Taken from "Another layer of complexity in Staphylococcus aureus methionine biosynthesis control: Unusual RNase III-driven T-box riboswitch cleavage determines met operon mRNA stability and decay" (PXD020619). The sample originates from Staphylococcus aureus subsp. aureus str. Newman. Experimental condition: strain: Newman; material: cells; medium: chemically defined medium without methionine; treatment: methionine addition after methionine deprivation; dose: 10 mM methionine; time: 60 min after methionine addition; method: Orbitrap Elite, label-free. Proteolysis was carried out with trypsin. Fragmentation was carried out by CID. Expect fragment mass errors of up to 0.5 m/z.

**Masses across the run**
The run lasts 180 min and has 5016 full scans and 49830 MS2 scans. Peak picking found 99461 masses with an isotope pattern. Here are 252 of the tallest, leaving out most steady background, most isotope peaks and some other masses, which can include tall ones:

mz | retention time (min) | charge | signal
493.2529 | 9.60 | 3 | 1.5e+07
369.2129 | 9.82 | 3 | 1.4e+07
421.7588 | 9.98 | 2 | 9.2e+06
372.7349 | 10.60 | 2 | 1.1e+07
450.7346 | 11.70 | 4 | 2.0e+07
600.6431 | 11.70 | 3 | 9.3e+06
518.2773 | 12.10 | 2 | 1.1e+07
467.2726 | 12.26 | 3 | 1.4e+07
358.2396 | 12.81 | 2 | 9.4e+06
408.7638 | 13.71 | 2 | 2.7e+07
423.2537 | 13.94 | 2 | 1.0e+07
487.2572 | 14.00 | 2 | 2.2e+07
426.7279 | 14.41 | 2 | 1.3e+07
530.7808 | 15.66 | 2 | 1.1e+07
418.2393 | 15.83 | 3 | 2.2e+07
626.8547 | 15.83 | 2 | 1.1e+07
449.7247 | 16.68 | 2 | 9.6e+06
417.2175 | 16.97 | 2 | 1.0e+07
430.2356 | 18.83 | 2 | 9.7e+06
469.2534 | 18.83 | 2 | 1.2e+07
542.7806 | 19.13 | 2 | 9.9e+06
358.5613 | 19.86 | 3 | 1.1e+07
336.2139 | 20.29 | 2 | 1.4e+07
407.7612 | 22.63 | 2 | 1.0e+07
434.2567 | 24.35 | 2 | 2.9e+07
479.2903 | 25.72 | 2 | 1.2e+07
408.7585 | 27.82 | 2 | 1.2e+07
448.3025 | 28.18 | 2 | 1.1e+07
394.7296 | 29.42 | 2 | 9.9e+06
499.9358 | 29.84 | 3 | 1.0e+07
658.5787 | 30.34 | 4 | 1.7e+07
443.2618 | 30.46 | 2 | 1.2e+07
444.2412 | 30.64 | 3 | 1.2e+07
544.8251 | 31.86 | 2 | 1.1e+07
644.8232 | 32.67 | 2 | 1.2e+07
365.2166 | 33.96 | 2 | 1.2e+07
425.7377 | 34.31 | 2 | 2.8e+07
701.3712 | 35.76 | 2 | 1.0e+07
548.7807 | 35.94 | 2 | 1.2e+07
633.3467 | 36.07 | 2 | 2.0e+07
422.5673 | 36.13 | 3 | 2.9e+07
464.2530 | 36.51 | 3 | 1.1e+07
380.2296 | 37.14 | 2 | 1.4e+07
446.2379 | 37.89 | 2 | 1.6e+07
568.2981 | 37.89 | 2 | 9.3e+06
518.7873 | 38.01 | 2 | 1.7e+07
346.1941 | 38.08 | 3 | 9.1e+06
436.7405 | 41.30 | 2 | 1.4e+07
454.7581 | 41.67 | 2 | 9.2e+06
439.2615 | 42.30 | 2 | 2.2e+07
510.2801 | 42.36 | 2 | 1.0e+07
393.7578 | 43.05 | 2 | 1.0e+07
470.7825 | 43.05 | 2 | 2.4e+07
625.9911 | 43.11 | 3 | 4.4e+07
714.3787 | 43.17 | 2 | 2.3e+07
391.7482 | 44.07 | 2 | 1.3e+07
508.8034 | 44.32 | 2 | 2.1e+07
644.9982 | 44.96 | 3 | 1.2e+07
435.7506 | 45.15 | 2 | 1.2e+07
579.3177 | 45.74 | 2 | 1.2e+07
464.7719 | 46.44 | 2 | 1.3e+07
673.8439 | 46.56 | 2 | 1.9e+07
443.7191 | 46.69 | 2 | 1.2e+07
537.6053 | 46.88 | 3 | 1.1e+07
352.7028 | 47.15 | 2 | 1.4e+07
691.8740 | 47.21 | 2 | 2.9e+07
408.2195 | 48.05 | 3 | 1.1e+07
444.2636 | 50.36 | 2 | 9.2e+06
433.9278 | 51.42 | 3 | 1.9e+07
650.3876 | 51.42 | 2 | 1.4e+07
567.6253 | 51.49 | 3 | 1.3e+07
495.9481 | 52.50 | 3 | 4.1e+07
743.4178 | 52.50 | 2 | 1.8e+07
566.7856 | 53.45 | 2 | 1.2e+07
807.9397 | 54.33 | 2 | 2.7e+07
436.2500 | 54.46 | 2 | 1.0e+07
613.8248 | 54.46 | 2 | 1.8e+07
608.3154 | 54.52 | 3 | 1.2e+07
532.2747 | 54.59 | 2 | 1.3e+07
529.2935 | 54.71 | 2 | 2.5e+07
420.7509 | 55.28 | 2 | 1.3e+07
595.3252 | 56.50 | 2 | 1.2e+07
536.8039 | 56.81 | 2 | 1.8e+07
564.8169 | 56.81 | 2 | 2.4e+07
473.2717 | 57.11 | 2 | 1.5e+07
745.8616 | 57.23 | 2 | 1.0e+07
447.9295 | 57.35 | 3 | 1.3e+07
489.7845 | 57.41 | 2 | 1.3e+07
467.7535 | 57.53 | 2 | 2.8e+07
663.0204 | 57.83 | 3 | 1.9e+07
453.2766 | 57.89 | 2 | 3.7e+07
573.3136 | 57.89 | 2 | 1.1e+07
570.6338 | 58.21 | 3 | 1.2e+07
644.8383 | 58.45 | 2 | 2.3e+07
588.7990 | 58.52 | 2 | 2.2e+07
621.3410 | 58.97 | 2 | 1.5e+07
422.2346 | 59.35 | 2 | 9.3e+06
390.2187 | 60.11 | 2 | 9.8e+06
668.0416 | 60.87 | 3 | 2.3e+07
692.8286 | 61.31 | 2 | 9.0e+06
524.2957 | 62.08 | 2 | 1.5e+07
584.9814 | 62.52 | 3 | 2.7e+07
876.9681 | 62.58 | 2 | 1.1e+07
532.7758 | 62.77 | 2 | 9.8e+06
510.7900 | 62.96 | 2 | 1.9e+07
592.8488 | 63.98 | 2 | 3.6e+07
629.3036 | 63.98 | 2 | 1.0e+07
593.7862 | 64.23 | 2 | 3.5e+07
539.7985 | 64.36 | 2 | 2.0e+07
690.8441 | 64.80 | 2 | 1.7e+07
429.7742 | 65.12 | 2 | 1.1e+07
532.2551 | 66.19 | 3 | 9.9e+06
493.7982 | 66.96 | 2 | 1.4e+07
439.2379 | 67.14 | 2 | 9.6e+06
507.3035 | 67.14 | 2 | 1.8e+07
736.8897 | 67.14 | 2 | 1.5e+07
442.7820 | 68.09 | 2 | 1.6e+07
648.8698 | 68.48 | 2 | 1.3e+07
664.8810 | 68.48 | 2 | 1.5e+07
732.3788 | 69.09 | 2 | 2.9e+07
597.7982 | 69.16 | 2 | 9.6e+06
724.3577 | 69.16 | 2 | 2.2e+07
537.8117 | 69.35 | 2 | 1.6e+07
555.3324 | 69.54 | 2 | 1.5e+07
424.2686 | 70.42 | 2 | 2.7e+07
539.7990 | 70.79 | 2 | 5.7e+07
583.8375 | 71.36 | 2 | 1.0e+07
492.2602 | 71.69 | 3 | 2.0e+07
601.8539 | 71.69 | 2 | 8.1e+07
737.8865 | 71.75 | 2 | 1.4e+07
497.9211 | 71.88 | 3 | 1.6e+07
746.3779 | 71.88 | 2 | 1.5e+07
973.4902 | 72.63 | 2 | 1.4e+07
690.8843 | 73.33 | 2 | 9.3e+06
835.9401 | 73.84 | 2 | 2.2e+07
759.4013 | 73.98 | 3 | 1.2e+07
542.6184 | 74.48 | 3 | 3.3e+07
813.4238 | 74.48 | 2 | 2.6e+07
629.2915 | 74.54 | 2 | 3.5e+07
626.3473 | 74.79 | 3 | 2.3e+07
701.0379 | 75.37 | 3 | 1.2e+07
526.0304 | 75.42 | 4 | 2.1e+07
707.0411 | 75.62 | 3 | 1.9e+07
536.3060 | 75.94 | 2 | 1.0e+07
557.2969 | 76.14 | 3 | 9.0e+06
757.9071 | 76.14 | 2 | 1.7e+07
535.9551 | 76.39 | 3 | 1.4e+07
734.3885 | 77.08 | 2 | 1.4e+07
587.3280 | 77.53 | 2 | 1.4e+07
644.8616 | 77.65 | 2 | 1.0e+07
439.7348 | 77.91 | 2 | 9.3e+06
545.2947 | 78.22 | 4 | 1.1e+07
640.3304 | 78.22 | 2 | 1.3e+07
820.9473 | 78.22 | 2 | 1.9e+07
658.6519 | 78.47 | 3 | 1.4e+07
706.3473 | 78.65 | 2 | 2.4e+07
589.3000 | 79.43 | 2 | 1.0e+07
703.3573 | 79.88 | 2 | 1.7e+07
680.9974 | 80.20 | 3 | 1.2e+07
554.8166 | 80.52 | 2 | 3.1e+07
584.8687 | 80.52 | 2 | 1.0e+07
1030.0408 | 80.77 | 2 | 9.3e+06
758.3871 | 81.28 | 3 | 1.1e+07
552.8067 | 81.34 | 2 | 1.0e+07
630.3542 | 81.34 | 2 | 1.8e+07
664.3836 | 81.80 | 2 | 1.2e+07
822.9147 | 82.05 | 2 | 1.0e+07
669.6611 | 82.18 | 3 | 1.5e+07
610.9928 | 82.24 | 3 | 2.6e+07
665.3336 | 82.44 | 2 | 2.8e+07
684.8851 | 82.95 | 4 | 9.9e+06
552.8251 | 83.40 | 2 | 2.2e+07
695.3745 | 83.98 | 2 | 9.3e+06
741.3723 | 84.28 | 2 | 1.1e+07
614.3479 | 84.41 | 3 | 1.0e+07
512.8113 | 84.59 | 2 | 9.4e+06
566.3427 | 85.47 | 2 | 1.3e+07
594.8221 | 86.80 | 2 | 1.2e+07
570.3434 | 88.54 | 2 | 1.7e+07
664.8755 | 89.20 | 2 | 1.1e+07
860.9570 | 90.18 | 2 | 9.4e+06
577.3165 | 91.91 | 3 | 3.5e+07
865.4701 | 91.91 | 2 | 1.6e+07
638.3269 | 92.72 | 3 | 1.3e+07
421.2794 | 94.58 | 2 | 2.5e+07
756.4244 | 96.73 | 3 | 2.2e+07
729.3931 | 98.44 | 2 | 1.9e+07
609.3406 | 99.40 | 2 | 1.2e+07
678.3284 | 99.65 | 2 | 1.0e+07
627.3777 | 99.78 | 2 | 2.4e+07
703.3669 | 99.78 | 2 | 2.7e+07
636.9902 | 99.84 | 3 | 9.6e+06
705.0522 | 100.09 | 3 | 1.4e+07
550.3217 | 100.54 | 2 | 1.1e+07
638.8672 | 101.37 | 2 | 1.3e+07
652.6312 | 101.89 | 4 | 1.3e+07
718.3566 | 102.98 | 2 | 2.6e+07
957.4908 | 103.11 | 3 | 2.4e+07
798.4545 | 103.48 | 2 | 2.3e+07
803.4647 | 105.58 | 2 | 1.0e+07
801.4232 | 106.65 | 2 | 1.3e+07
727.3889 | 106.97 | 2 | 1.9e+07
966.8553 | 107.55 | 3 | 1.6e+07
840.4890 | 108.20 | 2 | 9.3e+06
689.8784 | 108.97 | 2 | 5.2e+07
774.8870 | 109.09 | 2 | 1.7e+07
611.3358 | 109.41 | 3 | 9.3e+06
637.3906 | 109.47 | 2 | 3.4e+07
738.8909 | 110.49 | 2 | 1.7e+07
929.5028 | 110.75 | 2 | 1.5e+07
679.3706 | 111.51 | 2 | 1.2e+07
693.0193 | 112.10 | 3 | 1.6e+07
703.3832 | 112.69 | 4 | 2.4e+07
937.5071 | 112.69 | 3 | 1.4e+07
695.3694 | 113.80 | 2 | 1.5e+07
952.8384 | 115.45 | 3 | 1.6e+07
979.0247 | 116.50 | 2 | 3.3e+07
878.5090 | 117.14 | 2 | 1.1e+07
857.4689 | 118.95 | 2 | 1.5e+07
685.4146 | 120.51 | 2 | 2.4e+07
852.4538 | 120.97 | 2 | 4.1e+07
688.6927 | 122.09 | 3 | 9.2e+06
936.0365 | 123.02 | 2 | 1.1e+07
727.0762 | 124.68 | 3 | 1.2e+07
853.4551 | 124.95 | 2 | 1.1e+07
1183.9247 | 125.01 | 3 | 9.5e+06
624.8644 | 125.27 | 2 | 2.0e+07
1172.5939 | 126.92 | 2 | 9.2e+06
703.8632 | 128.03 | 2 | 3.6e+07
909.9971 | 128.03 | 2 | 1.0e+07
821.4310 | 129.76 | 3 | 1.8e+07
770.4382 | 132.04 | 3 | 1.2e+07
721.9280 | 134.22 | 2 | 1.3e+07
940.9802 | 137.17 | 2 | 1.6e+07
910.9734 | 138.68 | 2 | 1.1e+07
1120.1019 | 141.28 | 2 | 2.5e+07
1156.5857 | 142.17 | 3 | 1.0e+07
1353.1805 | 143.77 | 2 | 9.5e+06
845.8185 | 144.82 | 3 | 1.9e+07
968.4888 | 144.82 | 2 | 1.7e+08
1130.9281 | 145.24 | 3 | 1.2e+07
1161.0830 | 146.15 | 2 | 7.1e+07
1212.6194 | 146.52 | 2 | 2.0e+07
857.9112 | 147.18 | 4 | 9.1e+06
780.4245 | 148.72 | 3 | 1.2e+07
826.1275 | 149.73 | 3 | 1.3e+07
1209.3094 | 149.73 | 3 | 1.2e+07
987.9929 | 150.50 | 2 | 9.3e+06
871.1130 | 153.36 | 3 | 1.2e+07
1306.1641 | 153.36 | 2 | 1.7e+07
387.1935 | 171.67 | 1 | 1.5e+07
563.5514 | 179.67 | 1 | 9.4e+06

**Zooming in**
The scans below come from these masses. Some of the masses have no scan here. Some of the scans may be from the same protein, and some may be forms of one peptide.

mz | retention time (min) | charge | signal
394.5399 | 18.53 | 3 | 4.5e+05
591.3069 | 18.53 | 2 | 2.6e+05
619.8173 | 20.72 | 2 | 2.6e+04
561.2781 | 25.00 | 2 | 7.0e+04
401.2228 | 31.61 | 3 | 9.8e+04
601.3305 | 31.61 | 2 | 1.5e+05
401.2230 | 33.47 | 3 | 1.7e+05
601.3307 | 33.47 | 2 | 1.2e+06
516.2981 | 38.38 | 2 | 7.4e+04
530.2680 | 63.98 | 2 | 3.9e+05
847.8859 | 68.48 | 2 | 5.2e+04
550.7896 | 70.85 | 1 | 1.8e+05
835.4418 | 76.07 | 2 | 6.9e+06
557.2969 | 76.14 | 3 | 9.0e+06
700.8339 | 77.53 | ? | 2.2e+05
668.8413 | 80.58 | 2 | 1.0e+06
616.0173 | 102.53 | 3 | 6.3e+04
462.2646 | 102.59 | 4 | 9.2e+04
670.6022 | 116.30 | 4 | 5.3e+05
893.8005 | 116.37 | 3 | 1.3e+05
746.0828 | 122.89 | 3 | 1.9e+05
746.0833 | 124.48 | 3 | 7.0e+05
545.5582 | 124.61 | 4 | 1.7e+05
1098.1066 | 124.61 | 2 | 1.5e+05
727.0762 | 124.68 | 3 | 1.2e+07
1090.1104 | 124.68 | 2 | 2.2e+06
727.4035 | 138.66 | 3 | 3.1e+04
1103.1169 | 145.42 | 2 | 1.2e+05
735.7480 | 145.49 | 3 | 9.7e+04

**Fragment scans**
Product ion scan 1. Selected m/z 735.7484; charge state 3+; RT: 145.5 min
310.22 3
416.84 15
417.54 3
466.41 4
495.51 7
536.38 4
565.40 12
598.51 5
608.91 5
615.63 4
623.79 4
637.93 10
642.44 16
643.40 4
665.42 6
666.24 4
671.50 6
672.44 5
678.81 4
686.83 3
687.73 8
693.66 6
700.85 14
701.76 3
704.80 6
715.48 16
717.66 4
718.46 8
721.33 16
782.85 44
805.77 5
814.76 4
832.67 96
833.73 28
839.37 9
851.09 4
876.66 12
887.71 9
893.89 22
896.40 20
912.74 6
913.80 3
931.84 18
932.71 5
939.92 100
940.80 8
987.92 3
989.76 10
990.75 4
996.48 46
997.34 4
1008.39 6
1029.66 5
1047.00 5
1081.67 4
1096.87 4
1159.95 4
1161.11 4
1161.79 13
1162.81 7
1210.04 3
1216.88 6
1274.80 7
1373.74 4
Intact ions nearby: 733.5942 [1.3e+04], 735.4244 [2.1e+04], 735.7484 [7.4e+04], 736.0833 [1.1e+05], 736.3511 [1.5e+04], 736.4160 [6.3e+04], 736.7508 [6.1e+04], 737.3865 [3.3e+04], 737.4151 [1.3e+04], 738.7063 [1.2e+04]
Call: [+26.0157]-TSISNIYAIGDIVPGLPLAHK
Estimated confidence: 85%
Not ruled out: something else - 15%
Protein: Dihydrolipoyl dehydrogenase (pdhD, P0A0E8)
Explained peaks: y8²⁺ (416.84), y9²⁺ (466.41), y5 (565.40), b12²⁺ (637.93), b6 (642.44), b6 iso1 (643.40), y14²⁺ (700.85), y7-H2O (717.66), y15²⁺ (782.85), b7 (805.77), y8 (832.67), y8 iso1 (833.73), y16²⁺ (839.37), b8 (876.66), y17²⁺ (896.40), y9 (931.84), y9 iso1 (932.71), y18²⁺ (939.92), b9 (989.76), b9 iso1 (990.75), y19²⁺ (996.48), y11 (1159.95), b11 (1161.79), b11 iso1 (1162.81), y12 (1216.88), b12 (1274.80)

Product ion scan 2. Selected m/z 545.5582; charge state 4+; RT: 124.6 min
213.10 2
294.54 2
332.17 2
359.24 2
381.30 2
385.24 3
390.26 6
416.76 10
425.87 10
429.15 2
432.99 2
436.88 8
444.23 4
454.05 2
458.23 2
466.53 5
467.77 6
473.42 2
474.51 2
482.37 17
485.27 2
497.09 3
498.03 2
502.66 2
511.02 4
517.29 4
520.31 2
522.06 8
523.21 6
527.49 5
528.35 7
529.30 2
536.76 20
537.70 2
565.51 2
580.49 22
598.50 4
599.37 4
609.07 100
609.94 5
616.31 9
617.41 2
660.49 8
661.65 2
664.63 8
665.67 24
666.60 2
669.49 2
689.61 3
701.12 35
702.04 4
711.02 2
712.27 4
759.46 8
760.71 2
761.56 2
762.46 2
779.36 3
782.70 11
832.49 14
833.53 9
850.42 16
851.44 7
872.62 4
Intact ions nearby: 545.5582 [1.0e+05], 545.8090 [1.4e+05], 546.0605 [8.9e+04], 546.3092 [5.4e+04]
Compared with scan 1, the neutral mass is about 26.02 Da lighter. The peaks in common include that scan's y8, y8²⁺, y14²⁺ and y15²⁺. Moved by the same mass: scan 1's b6 to 616.31, b7 to 779.36, b8 to 850.42.
Call: TSISNIYAIGDIVPGLPLAHK
Estimated confidence: 99%
Protein: Dihydrolipoyl dehydrogenase (pdhD, P0A0E8)
Explained peaks: y8²⁺ (416.76), b8²⁺ (425.87), b9²⁺ (482.37), y11²⁺ (580.49), y12²⁺ (609.07), b6 (616.31), b6 iso1 (617.41), y13²⁺ or b13-H2O²⁺ (665.67), y14²⁺ (701.12), b7 (779.36), y15²⁺ (782.70), y8 (832.49), y8 iso1 (833.53), b8 (850.42), b8 iso1 (851.44)

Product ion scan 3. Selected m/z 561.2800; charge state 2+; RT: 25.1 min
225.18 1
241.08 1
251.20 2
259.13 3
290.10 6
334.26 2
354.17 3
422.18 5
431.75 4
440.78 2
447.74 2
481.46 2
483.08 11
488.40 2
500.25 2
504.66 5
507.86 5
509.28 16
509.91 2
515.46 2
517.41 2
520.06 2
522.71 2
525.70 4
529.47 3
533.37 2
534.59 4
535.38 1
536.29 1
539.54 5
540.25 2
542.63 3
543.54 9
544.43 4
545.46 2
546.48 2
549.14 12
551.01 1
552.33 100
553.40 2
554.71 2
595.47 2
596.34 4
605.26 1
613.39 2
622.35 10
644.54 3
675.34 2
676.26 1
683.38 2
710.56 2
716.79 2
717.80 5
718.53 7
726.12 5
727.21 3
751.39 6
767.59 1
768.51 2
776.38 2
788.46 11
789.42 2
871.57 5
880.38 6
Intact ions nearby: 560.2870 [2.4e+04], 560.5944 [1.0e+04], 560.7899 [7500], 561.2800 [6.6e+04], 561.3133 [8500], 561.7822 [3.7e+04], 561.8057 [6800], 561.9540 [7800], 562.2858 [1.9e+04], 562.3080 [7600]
Call: QIEELSM[+15.9949]QK
Estimated confidence: 85%
Not ruled out: something else - 15%
Protein: Uncharacterized protein (NWMN_1924, A0A0H3K9G6)
Explained peaks: b3-NH3 (354.17), y3 (422.18), y7²⁺ (440.78), b4 (500.25), y4 (509.28), precursor-H2O²⁺ (552.33), b5-NH3 (596.34), b5 (613.39), y5 (622.35), y6 (751.39), y7 (880.38)

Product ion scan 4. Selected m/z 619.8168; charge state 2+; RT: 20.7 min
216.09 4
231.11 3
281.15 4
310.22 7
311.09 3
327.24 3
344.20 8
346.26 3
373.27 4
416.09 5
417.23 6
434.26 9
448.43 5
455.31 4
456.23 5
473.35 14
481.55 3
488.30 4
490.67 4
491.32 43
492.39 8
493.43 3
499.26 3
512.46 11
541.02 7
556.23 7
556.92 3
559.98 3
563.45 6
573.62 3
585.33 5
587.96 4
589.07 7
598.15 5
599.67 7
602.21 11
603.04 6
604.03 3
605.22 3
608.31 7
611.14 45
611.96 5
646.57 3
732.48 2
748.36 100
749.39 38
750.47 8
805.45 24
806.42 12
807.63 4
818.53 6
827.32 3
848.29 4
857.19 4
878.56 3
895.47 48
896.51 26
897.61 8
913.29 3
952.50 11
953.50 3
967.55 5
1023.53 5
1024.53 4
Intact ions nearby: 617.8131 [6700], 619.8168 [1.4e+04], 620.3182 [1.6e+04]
Call: [+57.0215]-ASKFPYAANGR
Estimated confidence: 85%
Not ruled out: something else - 15%
Protein: Dihydrolipoyl dehydrogenase (pdhD, P0A0E8)
Explained peaks: b2 (216.09), b3-NH3 (327.24), b3 (344.20), y3 (346.26), y4 (417.23), b4-H2O (473.35), y5 (488.30), b4 (491.32), b4 iso1 (492.39), y9²⁺ (512.46), precursor-H2O²⁺ (611.14), y7 (748.36), y7 iso1 (749.39), b7-NH3 (805.45), b7-NH3 iso1 (806.42), y8 (895.47), y8 iso1 (896.51), y9 (1023.53), y9 iso1 (1024.53)

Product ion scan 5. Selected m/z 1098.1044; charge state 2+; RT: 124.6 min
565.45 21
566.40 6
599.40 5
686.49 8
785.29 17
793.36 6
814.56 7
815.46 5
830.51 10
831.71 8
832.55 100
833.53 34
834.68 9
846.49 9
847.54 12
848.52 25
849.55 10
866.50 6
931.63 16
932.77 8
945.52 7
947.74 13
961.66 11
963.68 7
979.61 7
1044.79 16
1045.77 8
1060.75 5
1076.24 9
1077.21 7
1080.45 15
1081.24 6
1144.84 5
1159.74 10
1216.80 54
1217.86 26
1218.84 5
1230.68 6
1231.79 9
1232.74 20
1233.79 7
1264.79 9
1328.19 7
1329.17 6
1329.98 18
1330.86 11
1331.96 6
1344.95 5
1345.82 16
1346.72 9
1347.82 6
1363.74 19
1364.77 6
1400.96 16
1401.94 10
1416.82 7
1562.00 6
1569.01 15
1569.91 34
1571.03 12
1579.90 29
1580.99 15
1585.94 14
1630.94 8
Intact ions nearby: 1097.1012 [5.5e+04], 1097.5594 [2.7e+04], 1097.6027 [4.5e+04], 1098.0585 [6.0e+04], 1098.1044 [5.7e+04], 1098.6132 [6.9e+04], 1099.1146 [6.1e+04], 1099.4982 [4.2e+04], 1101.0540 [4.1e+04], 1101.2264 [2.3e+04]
Call: no reliable match

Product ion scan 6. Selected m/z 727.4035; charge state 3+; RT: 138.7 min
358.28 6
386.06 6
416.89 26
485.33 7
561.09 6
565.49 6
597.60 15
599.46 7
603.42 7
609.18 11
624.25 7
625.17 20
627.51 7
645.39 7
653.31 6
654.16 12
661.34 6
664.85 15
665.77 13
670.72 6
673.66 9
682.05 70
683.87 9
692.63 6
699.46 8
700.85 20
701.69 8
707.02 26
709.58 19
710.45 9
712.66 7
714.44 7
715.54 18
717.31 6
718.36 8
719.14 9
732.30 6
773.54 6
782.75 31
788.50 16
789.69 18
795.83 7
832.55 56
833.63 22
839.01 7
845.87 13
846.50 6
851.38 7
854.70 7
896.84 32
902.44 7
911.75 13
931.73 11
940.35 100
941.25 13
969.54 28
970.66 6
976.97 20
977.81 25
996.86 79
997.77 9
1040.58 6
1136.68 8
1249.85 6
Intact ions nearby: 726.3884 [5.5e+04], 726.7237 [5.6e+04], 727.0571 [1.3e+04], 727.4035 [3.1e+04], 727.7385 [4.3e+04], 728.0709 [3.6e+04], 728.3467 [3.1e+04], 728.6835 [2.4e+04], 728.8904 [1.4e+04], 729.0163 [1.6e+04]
Compared with scan 2, the neutral mass is about 0.98 Da heavier. Recurring here: scan 2's y8, y8²⁺, y12²⁺, y14²⁺ and y15²⁺.
Call: TSISN[+0.9840]IYAIGDIVPGLPLAHK
Estimated confidence: 95%
Protein: Dihydrolipoyl dehydrogenase (pdhD, P0A0E8)
Explained peaks: y8²⁺ (416.89), y5 (565.49), y12²⁺ (609.18), b12²⁺ (625.17), y6-NH3 (661.34), y14²⁺ (700.85), b14-H2O²⁺ (714.44), y7-NH3 (718.36), y15²⁺ (782.75), y8 (832.55), y8 iso1 (833.63), y16²⁺ (839.01), b8 (851.38), y17²⁺ (896.84), y9 or y18-NH3²⁺ (931.73), y18²⁺ (940.35), y19²⁺ (996.86), b11 (1136.68)

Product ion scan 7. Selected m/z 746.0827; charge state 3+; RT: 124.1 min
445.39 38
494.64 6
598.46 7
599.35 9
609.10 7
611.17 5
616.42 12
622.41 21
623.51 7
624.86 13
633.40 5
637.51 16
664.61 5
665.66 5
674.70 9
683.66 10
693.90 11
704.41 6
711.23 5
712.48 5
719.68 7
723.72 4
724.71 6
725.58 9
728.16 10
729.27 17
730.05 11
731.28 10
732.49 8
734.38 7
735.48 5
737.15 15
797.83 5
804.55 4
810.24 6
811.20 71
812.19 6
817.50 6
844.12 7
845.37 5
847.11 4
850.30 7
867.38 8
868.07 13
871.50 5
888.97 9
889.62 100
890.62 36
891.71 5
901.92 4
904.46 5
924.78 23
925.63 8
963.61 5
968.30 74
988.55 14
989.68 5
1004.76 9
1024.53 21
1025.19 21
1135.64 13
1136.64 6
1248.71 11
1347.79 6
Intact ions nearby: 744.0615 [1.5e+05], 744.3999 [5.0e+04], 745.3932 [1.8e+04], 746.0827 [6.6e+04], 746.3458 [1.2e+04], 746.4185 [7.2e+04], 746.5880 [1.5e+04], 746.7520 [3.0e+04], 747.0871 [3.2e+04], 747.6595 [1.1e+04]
Compared with scan 2, the neutral mass is about 57.02 Da heavier. Recurring here: scan 2's b6. Moved by the same mass, divided by the ion's charge: scan 2's y8 to 889.62, y8²⁺ to 445.39, y11²⁺ to 609.10, y12²⁺ to 637.51, y15²⁺ to 811.20.
Call: TSISNIYAIGDIVPGLPLAH[+57.0215]K
Estimated confidence: 65%
Not ruled out: something else - 35%
Protein: Dihydrolipoyl dehydrogenase (pdhD, P0A0E8), if the peptide is right
Explained peaks: y8²⁺ (445.39), b6-H2O (598.46), b6-NH3 (599.35), y11²⁺ (609.10), b6 (616.42), y5 (622.41), y5 iso1 (623.51), b12²⁺ (624.86), y12²⁺ (637.51), b13²⁺ (674.70), y19³⁺ (683.66), y13²⁺ (693.90), y15²⁺ (811.20), y8 (889.62), y8 iso1 (890.62), y17²⁺ (924.78), b9 (963.61), y18²⁺ (968.30), y9 (988.55), y9 iso1 (989.68), y19²⁺ (1024.53), b11 (1135.64), b11 iso1 (1136.64), b12 (1248.71), b13 (1347.79)

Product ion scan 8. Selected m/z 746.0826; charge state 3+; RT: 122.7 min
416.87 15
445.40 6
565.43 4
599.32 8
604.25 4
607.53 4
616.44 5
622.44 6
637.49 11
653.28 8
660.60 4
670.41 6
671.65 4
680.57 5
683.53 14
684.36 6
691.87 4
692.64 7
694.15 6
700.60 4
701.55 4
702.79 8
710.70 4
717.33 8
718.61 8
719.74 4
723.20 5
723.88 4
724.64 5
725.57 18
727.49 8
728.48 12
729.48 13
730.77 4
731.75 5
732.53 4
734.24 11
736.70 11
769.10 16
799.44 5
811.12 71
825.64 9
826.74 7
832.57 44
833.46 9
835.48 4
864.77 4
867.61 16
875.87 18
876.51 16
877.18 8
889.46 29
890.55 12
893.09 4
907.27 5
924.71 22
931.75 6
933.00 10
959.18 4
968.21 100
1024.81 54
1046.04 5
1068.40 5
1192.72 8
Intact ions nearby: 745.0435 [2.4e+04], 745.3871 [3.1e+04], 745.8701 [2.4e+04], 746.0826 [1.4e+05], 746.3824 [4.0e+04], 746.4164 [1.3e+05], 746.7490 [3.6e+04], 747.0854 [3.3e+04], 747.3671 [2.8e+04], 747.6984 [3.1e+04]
Relative to scan 2, the neutral mass is about 57.02 Da heavier. Recurring here: that scan's b6, y8 and y8²⁺. Moved by the same mass, divided by the ion's charge: scan 2's y12²⁺ to 637.49, y14²⁺ to 729.48, y15²⁺ to 811.12.
Call: TSISNIYAIGD[+57.0215]IVPGLPLAHK
Estimated confidence: 70%
Not ruled out: something else - 30%
Protein: Dihydrolipoyl dehydrogenase (pdhD, P0A0E8), if the peptide is right
Explained peaks: y8²⁺ (416.87), y5 (565.43), b6-NH3 (599.32), b6 (616.44), y12²⁺ (637.49), b12²⁺ (653.28), y19³⁺ (683.53), y7-H2O (717.33), y14²⁺ (729.48), y15²⁺ (811.12), y8 (832.57), y8 iso1 (833.46), y16²⁺ (867.61), b17-H2O²⁺ (875.87), y17²⁺ (924.71), y9 (931.75), y18²⁺ (968.21), y19²⁺ (1024.81), b11 (1192.72)

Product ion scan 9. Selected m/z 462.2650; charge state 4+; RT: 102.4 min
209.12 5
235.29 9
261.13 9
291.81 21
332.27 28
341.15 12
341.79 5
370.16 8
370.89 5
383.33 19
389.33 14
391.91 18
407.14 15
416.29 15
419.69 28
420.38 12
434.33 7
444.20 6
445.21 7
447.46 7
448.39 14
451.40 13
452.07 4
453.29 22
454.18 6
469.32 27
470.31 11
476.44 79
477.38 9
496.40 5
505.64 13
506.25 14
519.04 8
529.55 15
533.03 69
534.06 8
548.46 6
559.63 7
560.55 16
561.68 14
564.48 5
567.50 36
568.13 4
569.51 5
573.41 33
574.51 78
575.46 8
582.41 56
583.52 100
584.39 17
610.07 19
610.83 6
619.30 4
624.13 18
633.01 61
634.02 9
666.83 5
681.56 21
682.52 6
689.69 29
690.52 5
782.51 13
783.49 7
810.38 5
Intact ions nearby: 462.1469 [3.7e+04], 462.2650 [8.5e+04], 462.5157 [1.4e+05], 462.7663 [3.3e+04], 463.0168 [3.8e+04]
Call: M[+15.9949]GRPAVE[-18.0106]VILTVLHAGGK
Estimated confidence: 80%
Not ruled out: something else - 20%
Protein: DNA gyrase subunit B (gyrB, P0A0K8), if the peptide is right
Explained peaks: y5²⁺ (235.29), y3 (261.13), y6²⁺ (291.81), y4 (332.27), y8²⁺ (391.91), b8²⁺ (419.69), y9²⁺ (448.39), y5 (469.32), y5 iso1 (470.31), b9²⁺ (476.44), b10²⁺ (533.03), y6-H2O (564.48), b17³⁺ or y17³⁺ (567.50), b11-H2O²⁺ (574.51), y6 (582.41), b11²⁺ (583.52), y12²⁺ (610.07), b12-H2O²⁺ (624.13), b12²⁺ (633.01), y7 (681.56), y7 iso1 (682.52), b13²⁺ (689.69), y8 (782.51), y8 iso1 (783.49)

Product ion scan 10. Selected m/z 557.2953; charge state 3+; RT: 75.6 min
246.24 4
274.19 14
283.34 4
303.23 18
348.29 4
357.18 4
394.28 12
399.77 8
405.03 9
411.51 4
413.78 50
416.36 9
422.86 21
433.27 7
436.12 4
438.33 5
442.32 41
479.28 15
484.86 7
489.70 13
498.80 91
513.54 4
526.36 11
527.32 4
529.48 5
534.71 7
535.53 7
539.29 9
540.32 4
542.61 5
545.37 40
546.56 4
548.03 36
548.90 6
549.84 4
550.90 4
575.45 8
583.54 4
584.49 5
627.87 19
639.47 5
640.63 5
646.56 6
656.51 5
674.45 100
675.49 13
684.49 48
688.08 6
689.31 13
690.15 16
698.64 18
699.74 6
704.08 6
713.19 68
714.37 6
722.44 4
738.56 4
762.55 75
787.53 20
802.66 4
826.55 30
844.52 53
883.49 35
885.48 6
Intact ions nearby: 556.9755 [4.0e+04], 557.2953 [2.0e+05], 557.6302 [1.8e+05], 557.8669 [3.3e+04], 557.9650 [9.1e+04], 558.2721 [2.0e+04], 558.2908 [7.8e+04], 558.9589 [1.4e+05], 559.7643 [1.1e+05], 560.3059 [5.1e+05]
Call: RPNTDELGLEELGVK
Estimated confidence: 99%
Protein: Dihydrolipoyl dehydrogenase (pdhD, P0A0E8)
Explained peaks: y2 (246.24), y3 (303.23), b6²⁺ (357.18), y7²⁺ (394.28), b7²⁺ (413.78), y4 (416.36), y8²⁺ (422.86), b8²⁺ (442.32), y9²⁺ (479.28), b9²⁺ (498.80), y5 (545.37), y5 iso1 (546.56), b11²⁺ (627.87), y6 (674.45), y6 iso1 (675.49), b12²⁺ (684.49), b13²⁺ (713.19), b14²⁺ (762.55), y7 (787.53), b7 or y8-H2O (826.55), y8 (844.52), b8 (883.49)

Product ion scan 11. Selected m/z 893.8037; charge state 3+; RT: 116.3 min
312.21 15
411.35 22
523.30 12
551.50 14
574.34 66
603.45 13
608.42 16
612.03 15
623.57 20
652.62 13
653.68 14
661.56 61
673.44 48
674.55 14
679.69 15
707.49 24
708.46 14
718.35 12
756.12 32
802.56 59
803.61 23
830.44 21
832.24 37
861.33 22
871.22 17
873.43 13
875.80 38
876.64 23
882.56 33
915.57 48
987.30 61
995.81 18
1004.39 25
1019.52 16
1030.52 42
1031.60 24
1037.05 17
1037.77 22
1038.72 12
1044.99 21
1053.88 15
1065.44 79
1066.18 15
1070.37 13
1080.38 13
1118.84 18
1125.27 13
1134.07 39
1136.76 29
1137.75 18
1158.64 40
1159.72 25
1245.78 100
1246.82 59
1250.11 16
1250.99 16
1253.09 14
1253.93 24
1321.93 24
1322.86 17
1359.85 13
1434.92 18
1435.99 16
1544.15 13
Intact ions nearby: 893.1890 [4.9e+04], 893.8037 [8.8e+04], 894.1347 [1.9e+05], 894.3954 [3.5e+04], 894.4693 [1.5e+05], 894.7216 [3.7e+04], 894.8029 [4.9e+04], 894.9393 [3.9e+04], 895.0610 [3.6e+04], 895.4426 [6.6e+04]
Call: VSGGLHGVGSSVVNALSQDLEVYVHR
Estimated confidence: 99%
Protein: DNA gyrase subunit B (gyrB, P0A0K8)
Explained peaks: y2 (312.21), y3 (411.35), b6 (551.50), y4 (574.34), b7 (608.42), y10²⁺ (623.57), b15-H2O²⁺ or y18-H2O³⁺ (652.62), b15²⁺ (661.56), y5 (673.44), y5 iso1 (674.55), b8 (707.49), b8 iso1 (708.46), b16²⁺ (718.35), y21³⁺ (756.12), y6 (802.56), y6 iso1 (803.61), y24³⁺ (832.24), y7 (915.57), y18²⁺ (987.30), b21²⁺ (1004.39), b12-H2O (1019.52), y8 (1030.52), y8 iso1 (1031.60), b12 (1037.77), b12 iso1 (1038.72), b22²⁺ (1053.88), y20²⁺ (1065.44), y21²⁺ (1134.07), b13 (1136.76), b13 iso1 (1137.75), y9 (1158.64), y9 iso1 (1159.72), y10 (1245.78), y10 iso1 (1246.82), b25²⁺ (1253.09), b15 (1321.93), b15 iso1 (1322.86), b16 (1434.92), b16 iso1 (1435.99)

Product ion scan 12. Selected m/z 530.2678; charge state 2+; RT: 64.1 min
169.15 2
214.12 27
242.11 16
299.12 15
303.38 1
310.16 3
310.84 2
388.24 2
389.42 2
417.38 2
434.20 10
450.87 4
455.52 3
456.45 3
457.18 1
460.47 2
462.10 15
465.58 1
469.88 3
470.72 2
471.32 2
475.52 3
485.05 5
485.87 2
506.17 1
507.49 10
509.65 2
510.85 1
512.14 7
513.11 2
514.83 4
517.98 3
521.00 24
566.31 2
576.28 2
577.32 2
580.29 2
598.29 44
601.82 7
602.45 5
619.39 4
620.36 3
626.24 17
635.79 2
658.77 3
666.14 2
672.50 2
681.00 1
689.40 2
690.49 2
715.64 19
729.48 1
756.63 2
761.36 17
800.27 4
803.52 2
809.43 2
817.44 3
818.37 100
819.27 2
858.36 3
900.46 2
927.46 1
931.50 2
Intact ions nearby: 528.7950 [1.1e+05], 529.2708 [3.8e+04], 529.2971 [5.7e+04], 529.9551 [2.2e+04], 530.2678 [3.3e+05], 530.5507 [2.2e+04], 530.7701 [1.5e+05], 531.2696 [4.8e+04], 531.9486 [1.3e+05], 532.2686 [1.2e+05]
Call: [+57.0215]-AIGYPIHTM
Estimated confidence: 85%
Not ruled out: something else - 15%
Protein: Dihydrolipoyl dehydrogenase (pdhD, P0A0E8)
Explained peaks: a2 (214.12), b2 (242.11), b3 (299.12), a4 (434.20), b4 (462.10), precursor-H2O²⁺ (521.00), y5 (598.29), y6 (761.36), y7-H2O (800.27), y7 (818.37), y7 iso1 (819.27)

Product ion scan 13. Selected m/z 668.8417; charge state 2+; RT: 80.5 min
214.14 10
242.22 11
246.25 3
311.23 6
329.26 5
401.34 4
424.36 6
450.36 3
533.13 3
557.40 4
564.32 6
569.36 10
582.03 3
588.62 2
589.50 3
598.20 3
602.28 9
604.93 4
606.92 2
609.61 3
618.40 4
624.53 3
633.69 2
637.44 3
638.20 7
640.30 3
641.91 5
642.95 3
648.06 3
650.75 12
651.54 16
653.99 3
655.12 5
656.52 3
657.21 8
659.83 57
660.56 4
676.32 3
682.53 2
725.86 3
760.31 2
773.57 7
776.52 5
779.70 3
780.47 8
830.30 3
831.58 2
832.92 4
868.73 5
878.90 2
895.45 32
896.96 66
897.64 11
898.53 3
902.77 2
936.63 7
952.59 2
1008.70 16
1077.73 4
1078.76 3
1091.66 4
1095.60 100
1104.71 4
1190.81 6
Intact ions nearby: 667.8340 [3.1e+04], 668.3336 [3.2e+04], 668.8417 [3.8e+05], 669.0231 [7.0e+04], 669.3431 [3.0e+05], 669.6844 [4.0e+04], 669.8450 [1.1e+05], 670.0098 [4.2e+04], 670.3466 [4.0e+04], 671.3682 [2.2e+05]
Call: [+57.0215]-ALSLDDTNGFVK
Estimated confidence: 65%
Not ruled out: something else - 35%
Protein: Dihydrolipoyl dehydrogenase (pdhD, P0A0E8), if the peptide is right
Explained peaks: a2 (214.14), b2 (242.22), y2 (246.25), b3-H2O (311.23), b3 (329.26), b4-H2O (424.36), y4 (450.36), b5 (557.40), y5 (564.32), y11²⁺ (604.93), precursor-H2O²⁺ (659.83), b7 (773.57), y7 (780.47), y8 (895.45), y9 (1008.70), b10 (1091.66), y10 (1095.60)

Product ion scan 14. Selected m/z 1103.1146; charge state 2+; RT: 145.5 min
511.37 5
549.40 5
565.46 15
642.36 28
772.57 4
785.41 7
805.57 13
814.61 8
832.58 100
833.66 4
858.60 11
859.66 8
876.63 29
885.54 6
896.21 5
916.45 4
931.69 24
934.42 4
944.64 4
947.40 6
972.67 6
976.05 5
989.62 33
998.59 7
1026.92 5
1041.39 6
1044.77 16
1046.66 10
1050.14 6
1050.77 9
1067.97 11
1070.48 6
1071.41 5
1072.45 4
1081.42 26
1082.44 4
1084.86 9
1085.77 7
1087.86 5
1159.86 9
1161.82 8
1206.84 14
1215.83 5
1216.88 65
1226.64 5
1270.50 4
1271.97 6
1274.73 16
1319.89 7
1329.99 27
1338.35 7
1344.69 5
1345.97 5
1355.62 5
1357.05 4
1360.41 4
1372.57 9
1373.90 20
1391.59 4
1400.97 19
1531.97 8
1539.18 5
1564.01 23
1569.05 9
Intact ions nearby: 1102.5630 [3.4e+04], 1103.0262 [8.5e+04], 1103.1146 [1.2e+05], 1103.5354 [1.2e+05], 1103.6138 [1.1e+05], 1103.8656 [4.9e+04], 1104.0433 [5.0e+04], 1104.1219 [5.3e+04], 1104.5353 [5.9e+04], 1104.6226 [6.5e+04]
Same neutral mass as scan 1, at another charge and at about the same time. Recurring here: scan 1's b11, b12, y5, y8, y9, y11, y12 and y17²⁺.
Call: [+26.0157]-TSISNIYAIGDIVPGLPLAHK
Estimated confidence: 85%
Not ruled out: something else - 15%
Protein: Dihydrolipoyl dehydrogenase (pdhD, P0A0E8)
Explained peaks: b5-H2O (511.37), y5 (565.46), b6 (642.36), b7 (805.57), y8-H2O (814.61), y8 (832.58), y8 iso1 (833.66), b8-H2O (858.60), b8 (876.63), y17²⁺ (896.21), y9 (931.69), b9-NH3 (972.67), b9 (989.62), y10 (1044.77), b10 (1046.66), y11 (1159.86), b11 (1161.82), y12 (1216.88), b12 (1274.73), y13 (1329.99), b13 (1373.90), y14 (1400.97), y15 (1564.01)

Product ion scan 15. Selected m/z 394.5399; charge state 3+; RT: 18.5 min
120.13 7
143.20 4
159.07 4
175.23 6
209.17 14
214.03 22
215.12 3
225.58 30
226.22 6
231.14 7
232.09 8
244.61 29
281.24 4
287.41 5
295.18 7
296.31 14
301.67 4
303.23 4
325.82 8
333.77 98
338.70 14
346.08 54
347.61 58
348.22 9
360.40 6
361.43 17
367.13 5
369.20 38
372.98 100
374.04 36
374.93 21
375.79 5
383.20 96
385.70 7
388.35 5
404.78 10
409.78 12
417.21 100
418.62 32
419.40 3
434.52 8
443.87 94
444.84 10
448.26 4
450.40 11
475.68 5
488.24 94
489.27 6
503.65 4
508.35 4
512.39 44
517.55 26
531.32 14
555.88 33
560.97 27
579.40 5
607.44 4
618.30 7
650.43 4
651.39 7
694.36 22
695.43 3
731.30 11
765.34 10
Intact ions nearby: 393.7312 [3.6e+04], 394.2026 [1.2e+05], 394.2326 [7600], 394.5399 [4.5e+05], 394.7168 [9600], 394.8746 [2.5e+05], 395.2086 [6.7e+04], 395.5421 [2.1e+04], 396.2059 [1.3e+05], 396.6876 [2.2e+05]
Compared with scan 4, the neutral mass is about 57.02 Da lighter. Shared peaks include that scan's y3, y4, y5 and y9²⁺. Moved by the same mass: scan 4's b2 to 159.07.
Call: ASKFPYAANGR
Estimated confidence: 99%
Protein: Dihydrolipoyl dehydrogenase (pdhD, P0A0E8)
Explained peaks: imm(F) (120.13), b2 (159.07), y1 (175.23), y4²⁺ (209.17), y2-H2O (214.03), y2 (232.09), y5²⁺ (244.61), b6-H2O²⁺ (338.70), y3 (346.08), b6²⁺ (347.61), b7²⁺ (383.20), b8-H2O²⁺ (409.78), y4 (417.21), b8²⁺ (418.62), y8²⁺ (448.26), b9²⁺ (475.68), y5 (488.24), y5 iso1 (489.27), y9²⁺ (512.39), b5 (531.32), y10²⁺ (555.88), y6 (651.39), b6 (694.36), b6 iso1 (695.43), y7-NH3 (731.30), b7 (765.34)

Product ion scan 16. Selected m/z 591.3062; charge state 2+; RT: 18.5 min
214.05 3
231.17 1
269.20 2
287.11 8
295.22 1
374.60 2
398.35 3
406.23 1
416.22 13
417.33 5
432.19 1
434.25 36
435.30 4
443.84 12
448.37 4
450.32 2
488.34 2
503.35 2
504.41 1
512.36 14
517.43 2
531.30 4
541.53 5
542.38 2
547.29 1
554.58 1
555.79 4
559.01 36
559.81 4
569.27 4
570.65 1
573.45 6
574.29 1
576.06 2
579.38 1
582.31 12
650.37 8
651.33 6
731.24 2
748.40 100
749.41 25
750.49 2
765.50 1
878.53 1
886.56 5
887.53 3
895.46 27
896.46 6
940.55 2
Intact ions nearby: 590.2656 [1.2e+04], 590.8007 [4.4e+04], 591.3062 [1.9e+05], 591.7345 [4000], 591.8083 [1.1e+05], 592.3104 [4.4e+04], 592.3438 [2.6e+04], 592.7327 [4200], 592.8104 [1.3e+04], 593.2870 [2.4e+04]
The same neutral mass as scan 15, in a different charge state and at about the same time. Shared peaks include that scan's b5, y8²⁺, y9²⁺ and y10²⁺.
Call: ASKFPYAANGR
Estimated confidence: 99%
Protein: Dihydrolipoyl dehydrogenase (pdhD, P0A0E8)
Explained peaks: y2-H2O (214.05), b3 (287.11), b4-H2O (416.22), b4 (434.25), b4 iso1 (435.30), y8²⁺ (448.37), y9²⁺ (512.36), b5 (531.30), y10²⁺ (555.79), precursor-H2O²⁺ (582.31), y7 (748.40), y7 iso1 (749.41), y8 (895.46), y8 iso1 (896.46)

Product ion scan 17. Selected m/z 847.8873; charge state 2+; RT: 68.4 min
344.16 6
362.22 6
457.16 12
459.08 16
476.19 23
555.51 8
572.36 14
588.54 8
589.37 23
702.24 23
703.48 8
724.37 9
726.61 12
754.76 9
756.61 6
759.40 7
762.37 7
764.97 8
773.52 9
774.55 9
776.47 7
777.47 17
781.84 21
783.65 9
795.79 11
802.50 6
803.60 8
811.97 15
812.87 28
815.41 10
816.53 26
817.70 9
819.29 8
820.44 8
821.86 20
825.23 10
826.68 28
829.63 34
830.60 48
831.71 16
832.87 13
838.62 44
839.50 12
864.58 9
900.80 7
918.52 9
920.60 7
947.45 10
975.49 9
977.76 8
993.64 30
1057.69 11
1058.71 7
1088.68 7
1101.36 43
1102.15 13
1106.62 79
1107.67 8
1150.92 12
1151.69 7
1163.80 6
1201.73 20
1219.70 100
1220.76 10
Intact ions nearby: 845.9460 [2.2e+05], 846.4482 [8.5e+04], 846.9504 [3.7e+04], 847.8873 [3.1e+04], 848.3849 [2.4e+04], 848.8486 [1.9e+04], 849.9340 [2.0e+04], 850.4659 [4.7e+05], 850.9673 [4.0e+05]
Call: EYNDRVSEIINNDN
Estimated confidence: 99%
Protein: Uncharacterized protein (NWMN_1924, A0A0H3K9G6)
Explained peaks: y3-H2O (344.16), y3 (362.22), y4 (476.19), y5-NH3 (572.36), y5 (589.37), y6 or y12²⁺ (702.24), b6-H2O (759.40), b6 (777.47), y13²⁺ (783.65), precursor-H2O²⁺ (838.62), b7 (864.58), y8 (918.52), b8-H2O (975.49), b8 (993.64), b9-H2O (1088.68), b9 (1106.62), b9 iso1 (1107.67), b10-H2O (1201.73), b10 (1219.70), b10 iso1 (1220.76)

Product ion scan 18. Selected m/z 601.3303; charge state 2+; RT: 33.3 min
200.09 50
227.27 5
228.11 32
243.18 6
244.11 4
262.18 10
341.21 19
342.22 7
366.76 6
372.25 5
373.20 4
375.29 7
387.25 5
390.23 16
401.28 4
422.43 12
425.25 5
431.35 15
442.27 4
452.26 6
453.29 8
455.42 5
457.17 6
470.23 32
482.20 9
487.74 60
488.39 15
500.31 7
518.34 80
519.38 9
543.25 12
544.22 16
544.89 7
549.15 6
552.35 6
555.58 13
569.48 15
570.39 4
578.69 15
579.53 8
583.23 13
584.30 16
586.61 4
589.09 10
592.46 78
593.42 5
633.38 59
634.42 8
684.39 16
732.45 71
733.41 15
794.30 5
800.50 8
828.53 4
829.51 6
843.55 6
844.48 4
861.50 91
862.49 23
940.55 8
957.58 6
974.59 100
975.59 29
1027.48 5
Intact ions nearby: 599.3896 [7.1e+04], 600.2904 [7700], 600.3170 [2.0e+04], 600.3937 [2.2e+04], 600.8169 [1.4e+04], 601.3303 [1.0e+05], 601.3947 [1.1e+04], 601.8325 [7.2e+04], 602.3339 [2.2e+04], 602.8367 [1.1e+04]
Call: [+57.0215]-GLLEVDKQSR
Estimated confidence: 85%
Not ruled out: something else - 15%
Protein: Dihydrolipoyl dehydrogenase (pdhD, P0A0E8)
Explained peaks: a2 (200.09), b2 (228.11), y2 (262.18), b3 (341.21), y6²⁺ (366.76), y3-H2O (372.25), y3 (390.23), y7-H2O²⁺ (422.43), y7²⁺ (431.35), a4 (442.27), b4-H2O (452.26), b4-NH3 (453.29), b4 (470.23), y8²⁺ (487.74), y4-H2O (500.31), y4 (518.34), y4 iso1 (519.38), b5 (569.48), b5 iso1 (570.39), precursor-H2O²⁺ (592.46), y5 (633.38), y5 iso1 (634.42), b6 (684.39), y6 (732.45), y6 iso1 (733.41), y7-H2O (843.55), y7 (861.50), y7 iso1 (862.49), b8 (940.55), y8-NH3 (957.58), y8 (974.59), y8 iso1 (975.59), b9 (1027.48)

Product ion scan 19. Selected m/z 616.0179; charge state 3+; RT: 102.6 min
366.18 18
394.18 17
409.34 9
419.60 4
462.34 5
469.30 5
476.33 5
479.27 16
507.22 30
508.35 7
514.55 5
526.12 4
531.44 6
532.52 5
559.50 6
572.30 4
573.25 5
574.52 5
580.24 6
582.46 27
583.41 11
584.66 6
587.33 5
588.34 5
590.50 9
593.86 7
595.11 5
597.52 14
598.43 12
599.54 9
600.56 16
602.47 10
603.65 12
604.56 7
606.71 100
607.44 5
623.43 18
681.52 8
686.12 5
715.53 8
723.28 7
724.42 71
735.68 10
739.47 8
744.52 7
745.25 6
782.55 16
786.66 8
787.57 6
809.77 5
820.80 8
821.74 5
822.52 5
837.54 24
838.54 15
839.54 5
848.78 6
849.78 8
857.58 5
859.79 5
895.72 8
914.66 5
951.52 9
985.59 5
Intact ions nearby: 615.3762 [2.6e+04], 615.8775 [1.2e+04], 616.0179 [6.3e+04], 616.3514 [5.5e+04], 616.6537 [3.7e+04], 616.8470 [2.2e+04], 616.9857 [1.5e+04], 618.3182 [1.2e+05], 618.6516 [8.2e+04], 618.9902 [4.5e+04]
Call: M[+15.9949]GRPAVE[-18.0106]VILTVLHAGGK
Estimated confidence: 75%
Not ruled out: MGRP[+15.9949]AVE[-18.0106]VILTVLHAGGK - 5%; something else - 20%
Protein: DNA gyrase subunit B (gyrB, P0A0K8), if the peptide is right
Explained peaks (best match): y5 (469.30), b9²⁺ (476.33), y6 (582.46), y7 (681.52), b7 (739.47), y8 (782.55), y9 (895.72), b9 (951.52)

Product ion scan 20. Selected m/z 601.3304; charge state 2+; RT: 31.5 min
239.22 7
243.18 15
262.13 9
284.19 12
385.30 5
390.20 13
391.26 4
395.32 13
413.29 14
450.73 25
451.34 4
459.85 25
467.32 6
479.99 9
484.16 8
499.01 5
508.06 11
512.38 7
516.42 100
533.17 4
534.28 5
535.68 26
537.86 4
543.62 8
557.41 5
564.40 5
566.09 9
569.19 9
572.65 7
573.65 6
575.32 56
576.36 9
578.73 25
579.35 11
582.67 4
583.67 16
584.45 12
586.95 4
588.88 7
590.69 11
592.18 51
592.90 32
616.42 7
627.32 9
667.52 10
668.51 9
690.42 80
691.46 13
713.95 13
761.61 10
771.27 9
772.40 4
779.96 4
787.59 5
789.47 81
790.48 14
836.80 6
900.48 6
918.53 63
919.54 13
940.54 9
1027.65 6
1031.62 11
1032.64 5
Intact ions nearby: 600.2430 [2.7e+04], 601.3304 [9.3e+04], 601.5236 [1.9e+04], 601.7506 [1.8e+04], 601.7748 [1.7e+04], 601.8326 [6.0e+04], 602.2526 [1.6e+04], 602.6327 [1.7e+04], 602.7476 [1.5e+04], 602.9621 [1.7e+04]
Same precursor as scan 18, but 2 min earlier. A modification may sit on another residue here, which would move the fragments between the two sites. Recurring here: scan 18's b8, b9, y2 and y3.
Call: GLLEVDK[+57.0215]QSR
Estimated confidence: 90%
Protein: Dihydrolipoyl dehydrogenase (pdhD, P0A0E8)
Explained peaks: y2 (262.13), b3 (284.19), a4 (385.30), y3 (390.20), y3 iso1 (391.26), b4-H2O (395.32), b4 (413.29), y7²⁺ (459.85), b5 (512.38), y8²⁺ (516.42), y4-H2O (557.41), y4 (575.32), y4 iso1 (576.36), precursor-H2O²⁺ (592.18), b6 (627.32), y5 (690.42), y5 iso1 (691.46), y6 (789.47), y6 iso1 (790.48), y7-H2O (900.48), y7 (918.53), y7 iso1 (919.54), b8 (940.54), b9 (1027.65), y8 (1031.62), y8 iso1 (1032.64)

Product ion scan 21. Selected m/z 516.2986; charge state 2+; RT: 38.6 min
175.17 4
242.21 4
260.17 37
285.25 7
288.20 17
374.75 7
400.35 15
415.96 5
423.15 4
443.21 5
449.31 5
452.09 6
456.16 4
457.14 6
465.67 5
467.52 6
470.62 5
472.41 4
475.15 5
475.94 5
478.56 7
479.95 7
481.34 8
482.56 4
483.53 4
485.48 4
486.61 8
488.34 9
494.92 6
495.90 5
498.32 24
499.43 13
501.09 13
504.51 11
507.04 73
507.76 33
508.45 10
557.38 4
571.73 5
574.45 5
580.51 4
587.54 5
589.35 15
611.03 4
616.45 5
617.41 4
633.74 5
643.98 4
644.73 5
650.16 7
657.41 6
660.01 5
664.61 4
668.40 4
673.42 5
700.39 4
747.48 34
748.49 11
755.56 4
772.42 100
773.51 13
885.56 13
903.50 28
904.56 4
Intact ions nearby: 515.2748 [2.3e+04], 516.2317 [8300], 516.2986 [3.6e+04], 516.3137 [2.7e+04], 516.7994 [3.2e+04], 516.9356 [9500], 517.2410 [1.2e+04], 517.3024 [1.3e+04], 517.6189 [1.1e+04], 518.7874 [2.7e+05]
Call: KGVPQFDLK
Estimated confidence: 98%
Protein: DNA gyrase subunit B (gyrB, P0A0K8)
Explained peaks: y2-H2O (242.21), y2 (260.17), b3 (285.25), precursor-H2O²⁺ (507.04), b6 (657.41), y6 (747.48), y6 iso1 (748.49), b7 (772.42), b7 iso1 (773.51), b8 (885.56), y8 (903.50), y8 iso1 (904.56)

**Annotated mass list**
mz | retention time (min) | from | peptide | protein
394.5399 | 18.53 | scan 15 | ASKFPYAANGR | pdhD
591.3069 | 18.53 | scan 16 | ASKFPYAANGR | pdhD
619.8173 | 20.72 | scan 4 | [+57.0215]-ASKFPYAANGR | pdhD
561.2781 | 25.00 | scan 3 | QIEELSM[+15.9949]QK | Uncharacterized protein (A0A0H3K9G6)
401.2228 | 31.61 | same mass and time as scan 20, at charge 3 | GLLEVDK[+57.0215]QSR | pdhD
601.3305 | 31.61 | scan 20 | GLLEVDK[+57.0215]QSR | pdhD
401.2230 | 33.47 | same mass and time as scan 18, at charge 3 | [+57.0215]-GLLEVDKQSR | pdhD
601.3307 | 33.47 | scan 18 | [+57.0215]-GLLEVDKQSR | pdhD
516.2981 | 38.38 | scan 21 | KGVPQFDLK | gyrB
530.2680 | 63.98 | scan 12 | [+57.0215]-AIGYPIHTM | pdhD
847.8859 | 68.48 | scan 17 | EYNDRVSEIINNDN | Uncharacterized protein (A0A0H3K9G6)
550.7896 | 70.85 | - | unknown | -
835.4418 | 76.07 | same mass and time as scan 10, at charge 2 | RPNTDELGLEELGVK | pdhD
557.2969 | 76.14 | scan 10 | RPNTDELGLEELGVK | pdhD
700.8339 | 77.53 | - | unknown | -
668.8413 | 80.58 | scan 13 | [+57.0215]-ALSLDDTNGFVK (uncertain) | pdhD, if the peptide is right
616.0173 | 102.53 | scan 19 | M[+15.9949]GRPAVE[-18.0106]VILTVLHAGGK (uncertain) | gyrB, if the peptide is right
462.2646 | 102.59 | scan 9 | M[+15.9949]GRPAVE[-18.0106]VILTVLHAGGK (uncertain) | gyrB, if the peptide is right
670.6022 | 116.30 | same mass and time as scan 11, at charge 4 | VSGGLHGVGSSVVNALSQDLEVYVHR | gyrB
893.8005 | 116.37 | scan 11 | VSGGLHGVGSSVVNALSQDLEVYVHR | gyrB
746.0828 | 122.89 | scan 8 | TSISNIYAIGD[+57.0215]IVPGLPLAHK (uncertain) | pdhD, if the peptide is right
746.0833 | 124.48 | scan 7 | TSISNIYAIGDIVPGLPLAH[+57.0215]K (uncertain) | pdhD, if the peptide is right
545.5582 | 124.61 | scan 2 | TSISNIYAIGDIVPGLPLAHK | pdhD
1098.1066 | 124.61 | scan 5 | unknown | -
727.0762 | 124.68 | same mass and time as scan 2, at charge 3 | TSISNIYAIGDIVPGLPLAHK | pdhD
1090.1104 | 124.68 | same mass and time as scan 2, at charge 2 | TSISNIYAIGDIVPGLPLAHK | pdhD
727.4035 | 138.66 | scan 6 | TSISN[+0.9840]IYAIGDIVPGLPLAHK | pdhD
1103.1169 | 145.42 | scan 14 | [+26.0157]-TSISNIYAIGDIVPGLPLAHK | pdhD
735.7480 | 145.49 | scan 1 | [+26.0157]-TSISNIYAIGDIVPGLPLAHK | pdhD

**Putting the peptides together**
- Scans 1, 2, 4, 6, 10, 12, 14, 15, 16, 18 and 20: 5 peptides of Dihydrolipoyl dehydrogenase (pdhD, P0A0E8). These scans cover residues 275-289, 294-324, 377-387 and 460-468 of its 468 residues. Scans 7, 8 and 13 may belong here too.
- Scans 3 and 17: 2 peptides of Uncharacterized protein (NWMN_1924, A0A0H3K9G6). These scans cover residues 124-132 and 141-154 of its 154 residues.
- Scans 11 and 21: 2 peptides of DNA gyrase subunit B (gyrB, P0A0K8). These scans cover residues 119-144 and 155-163 of its 644 residues. Scans 9 and 19 may belong here too.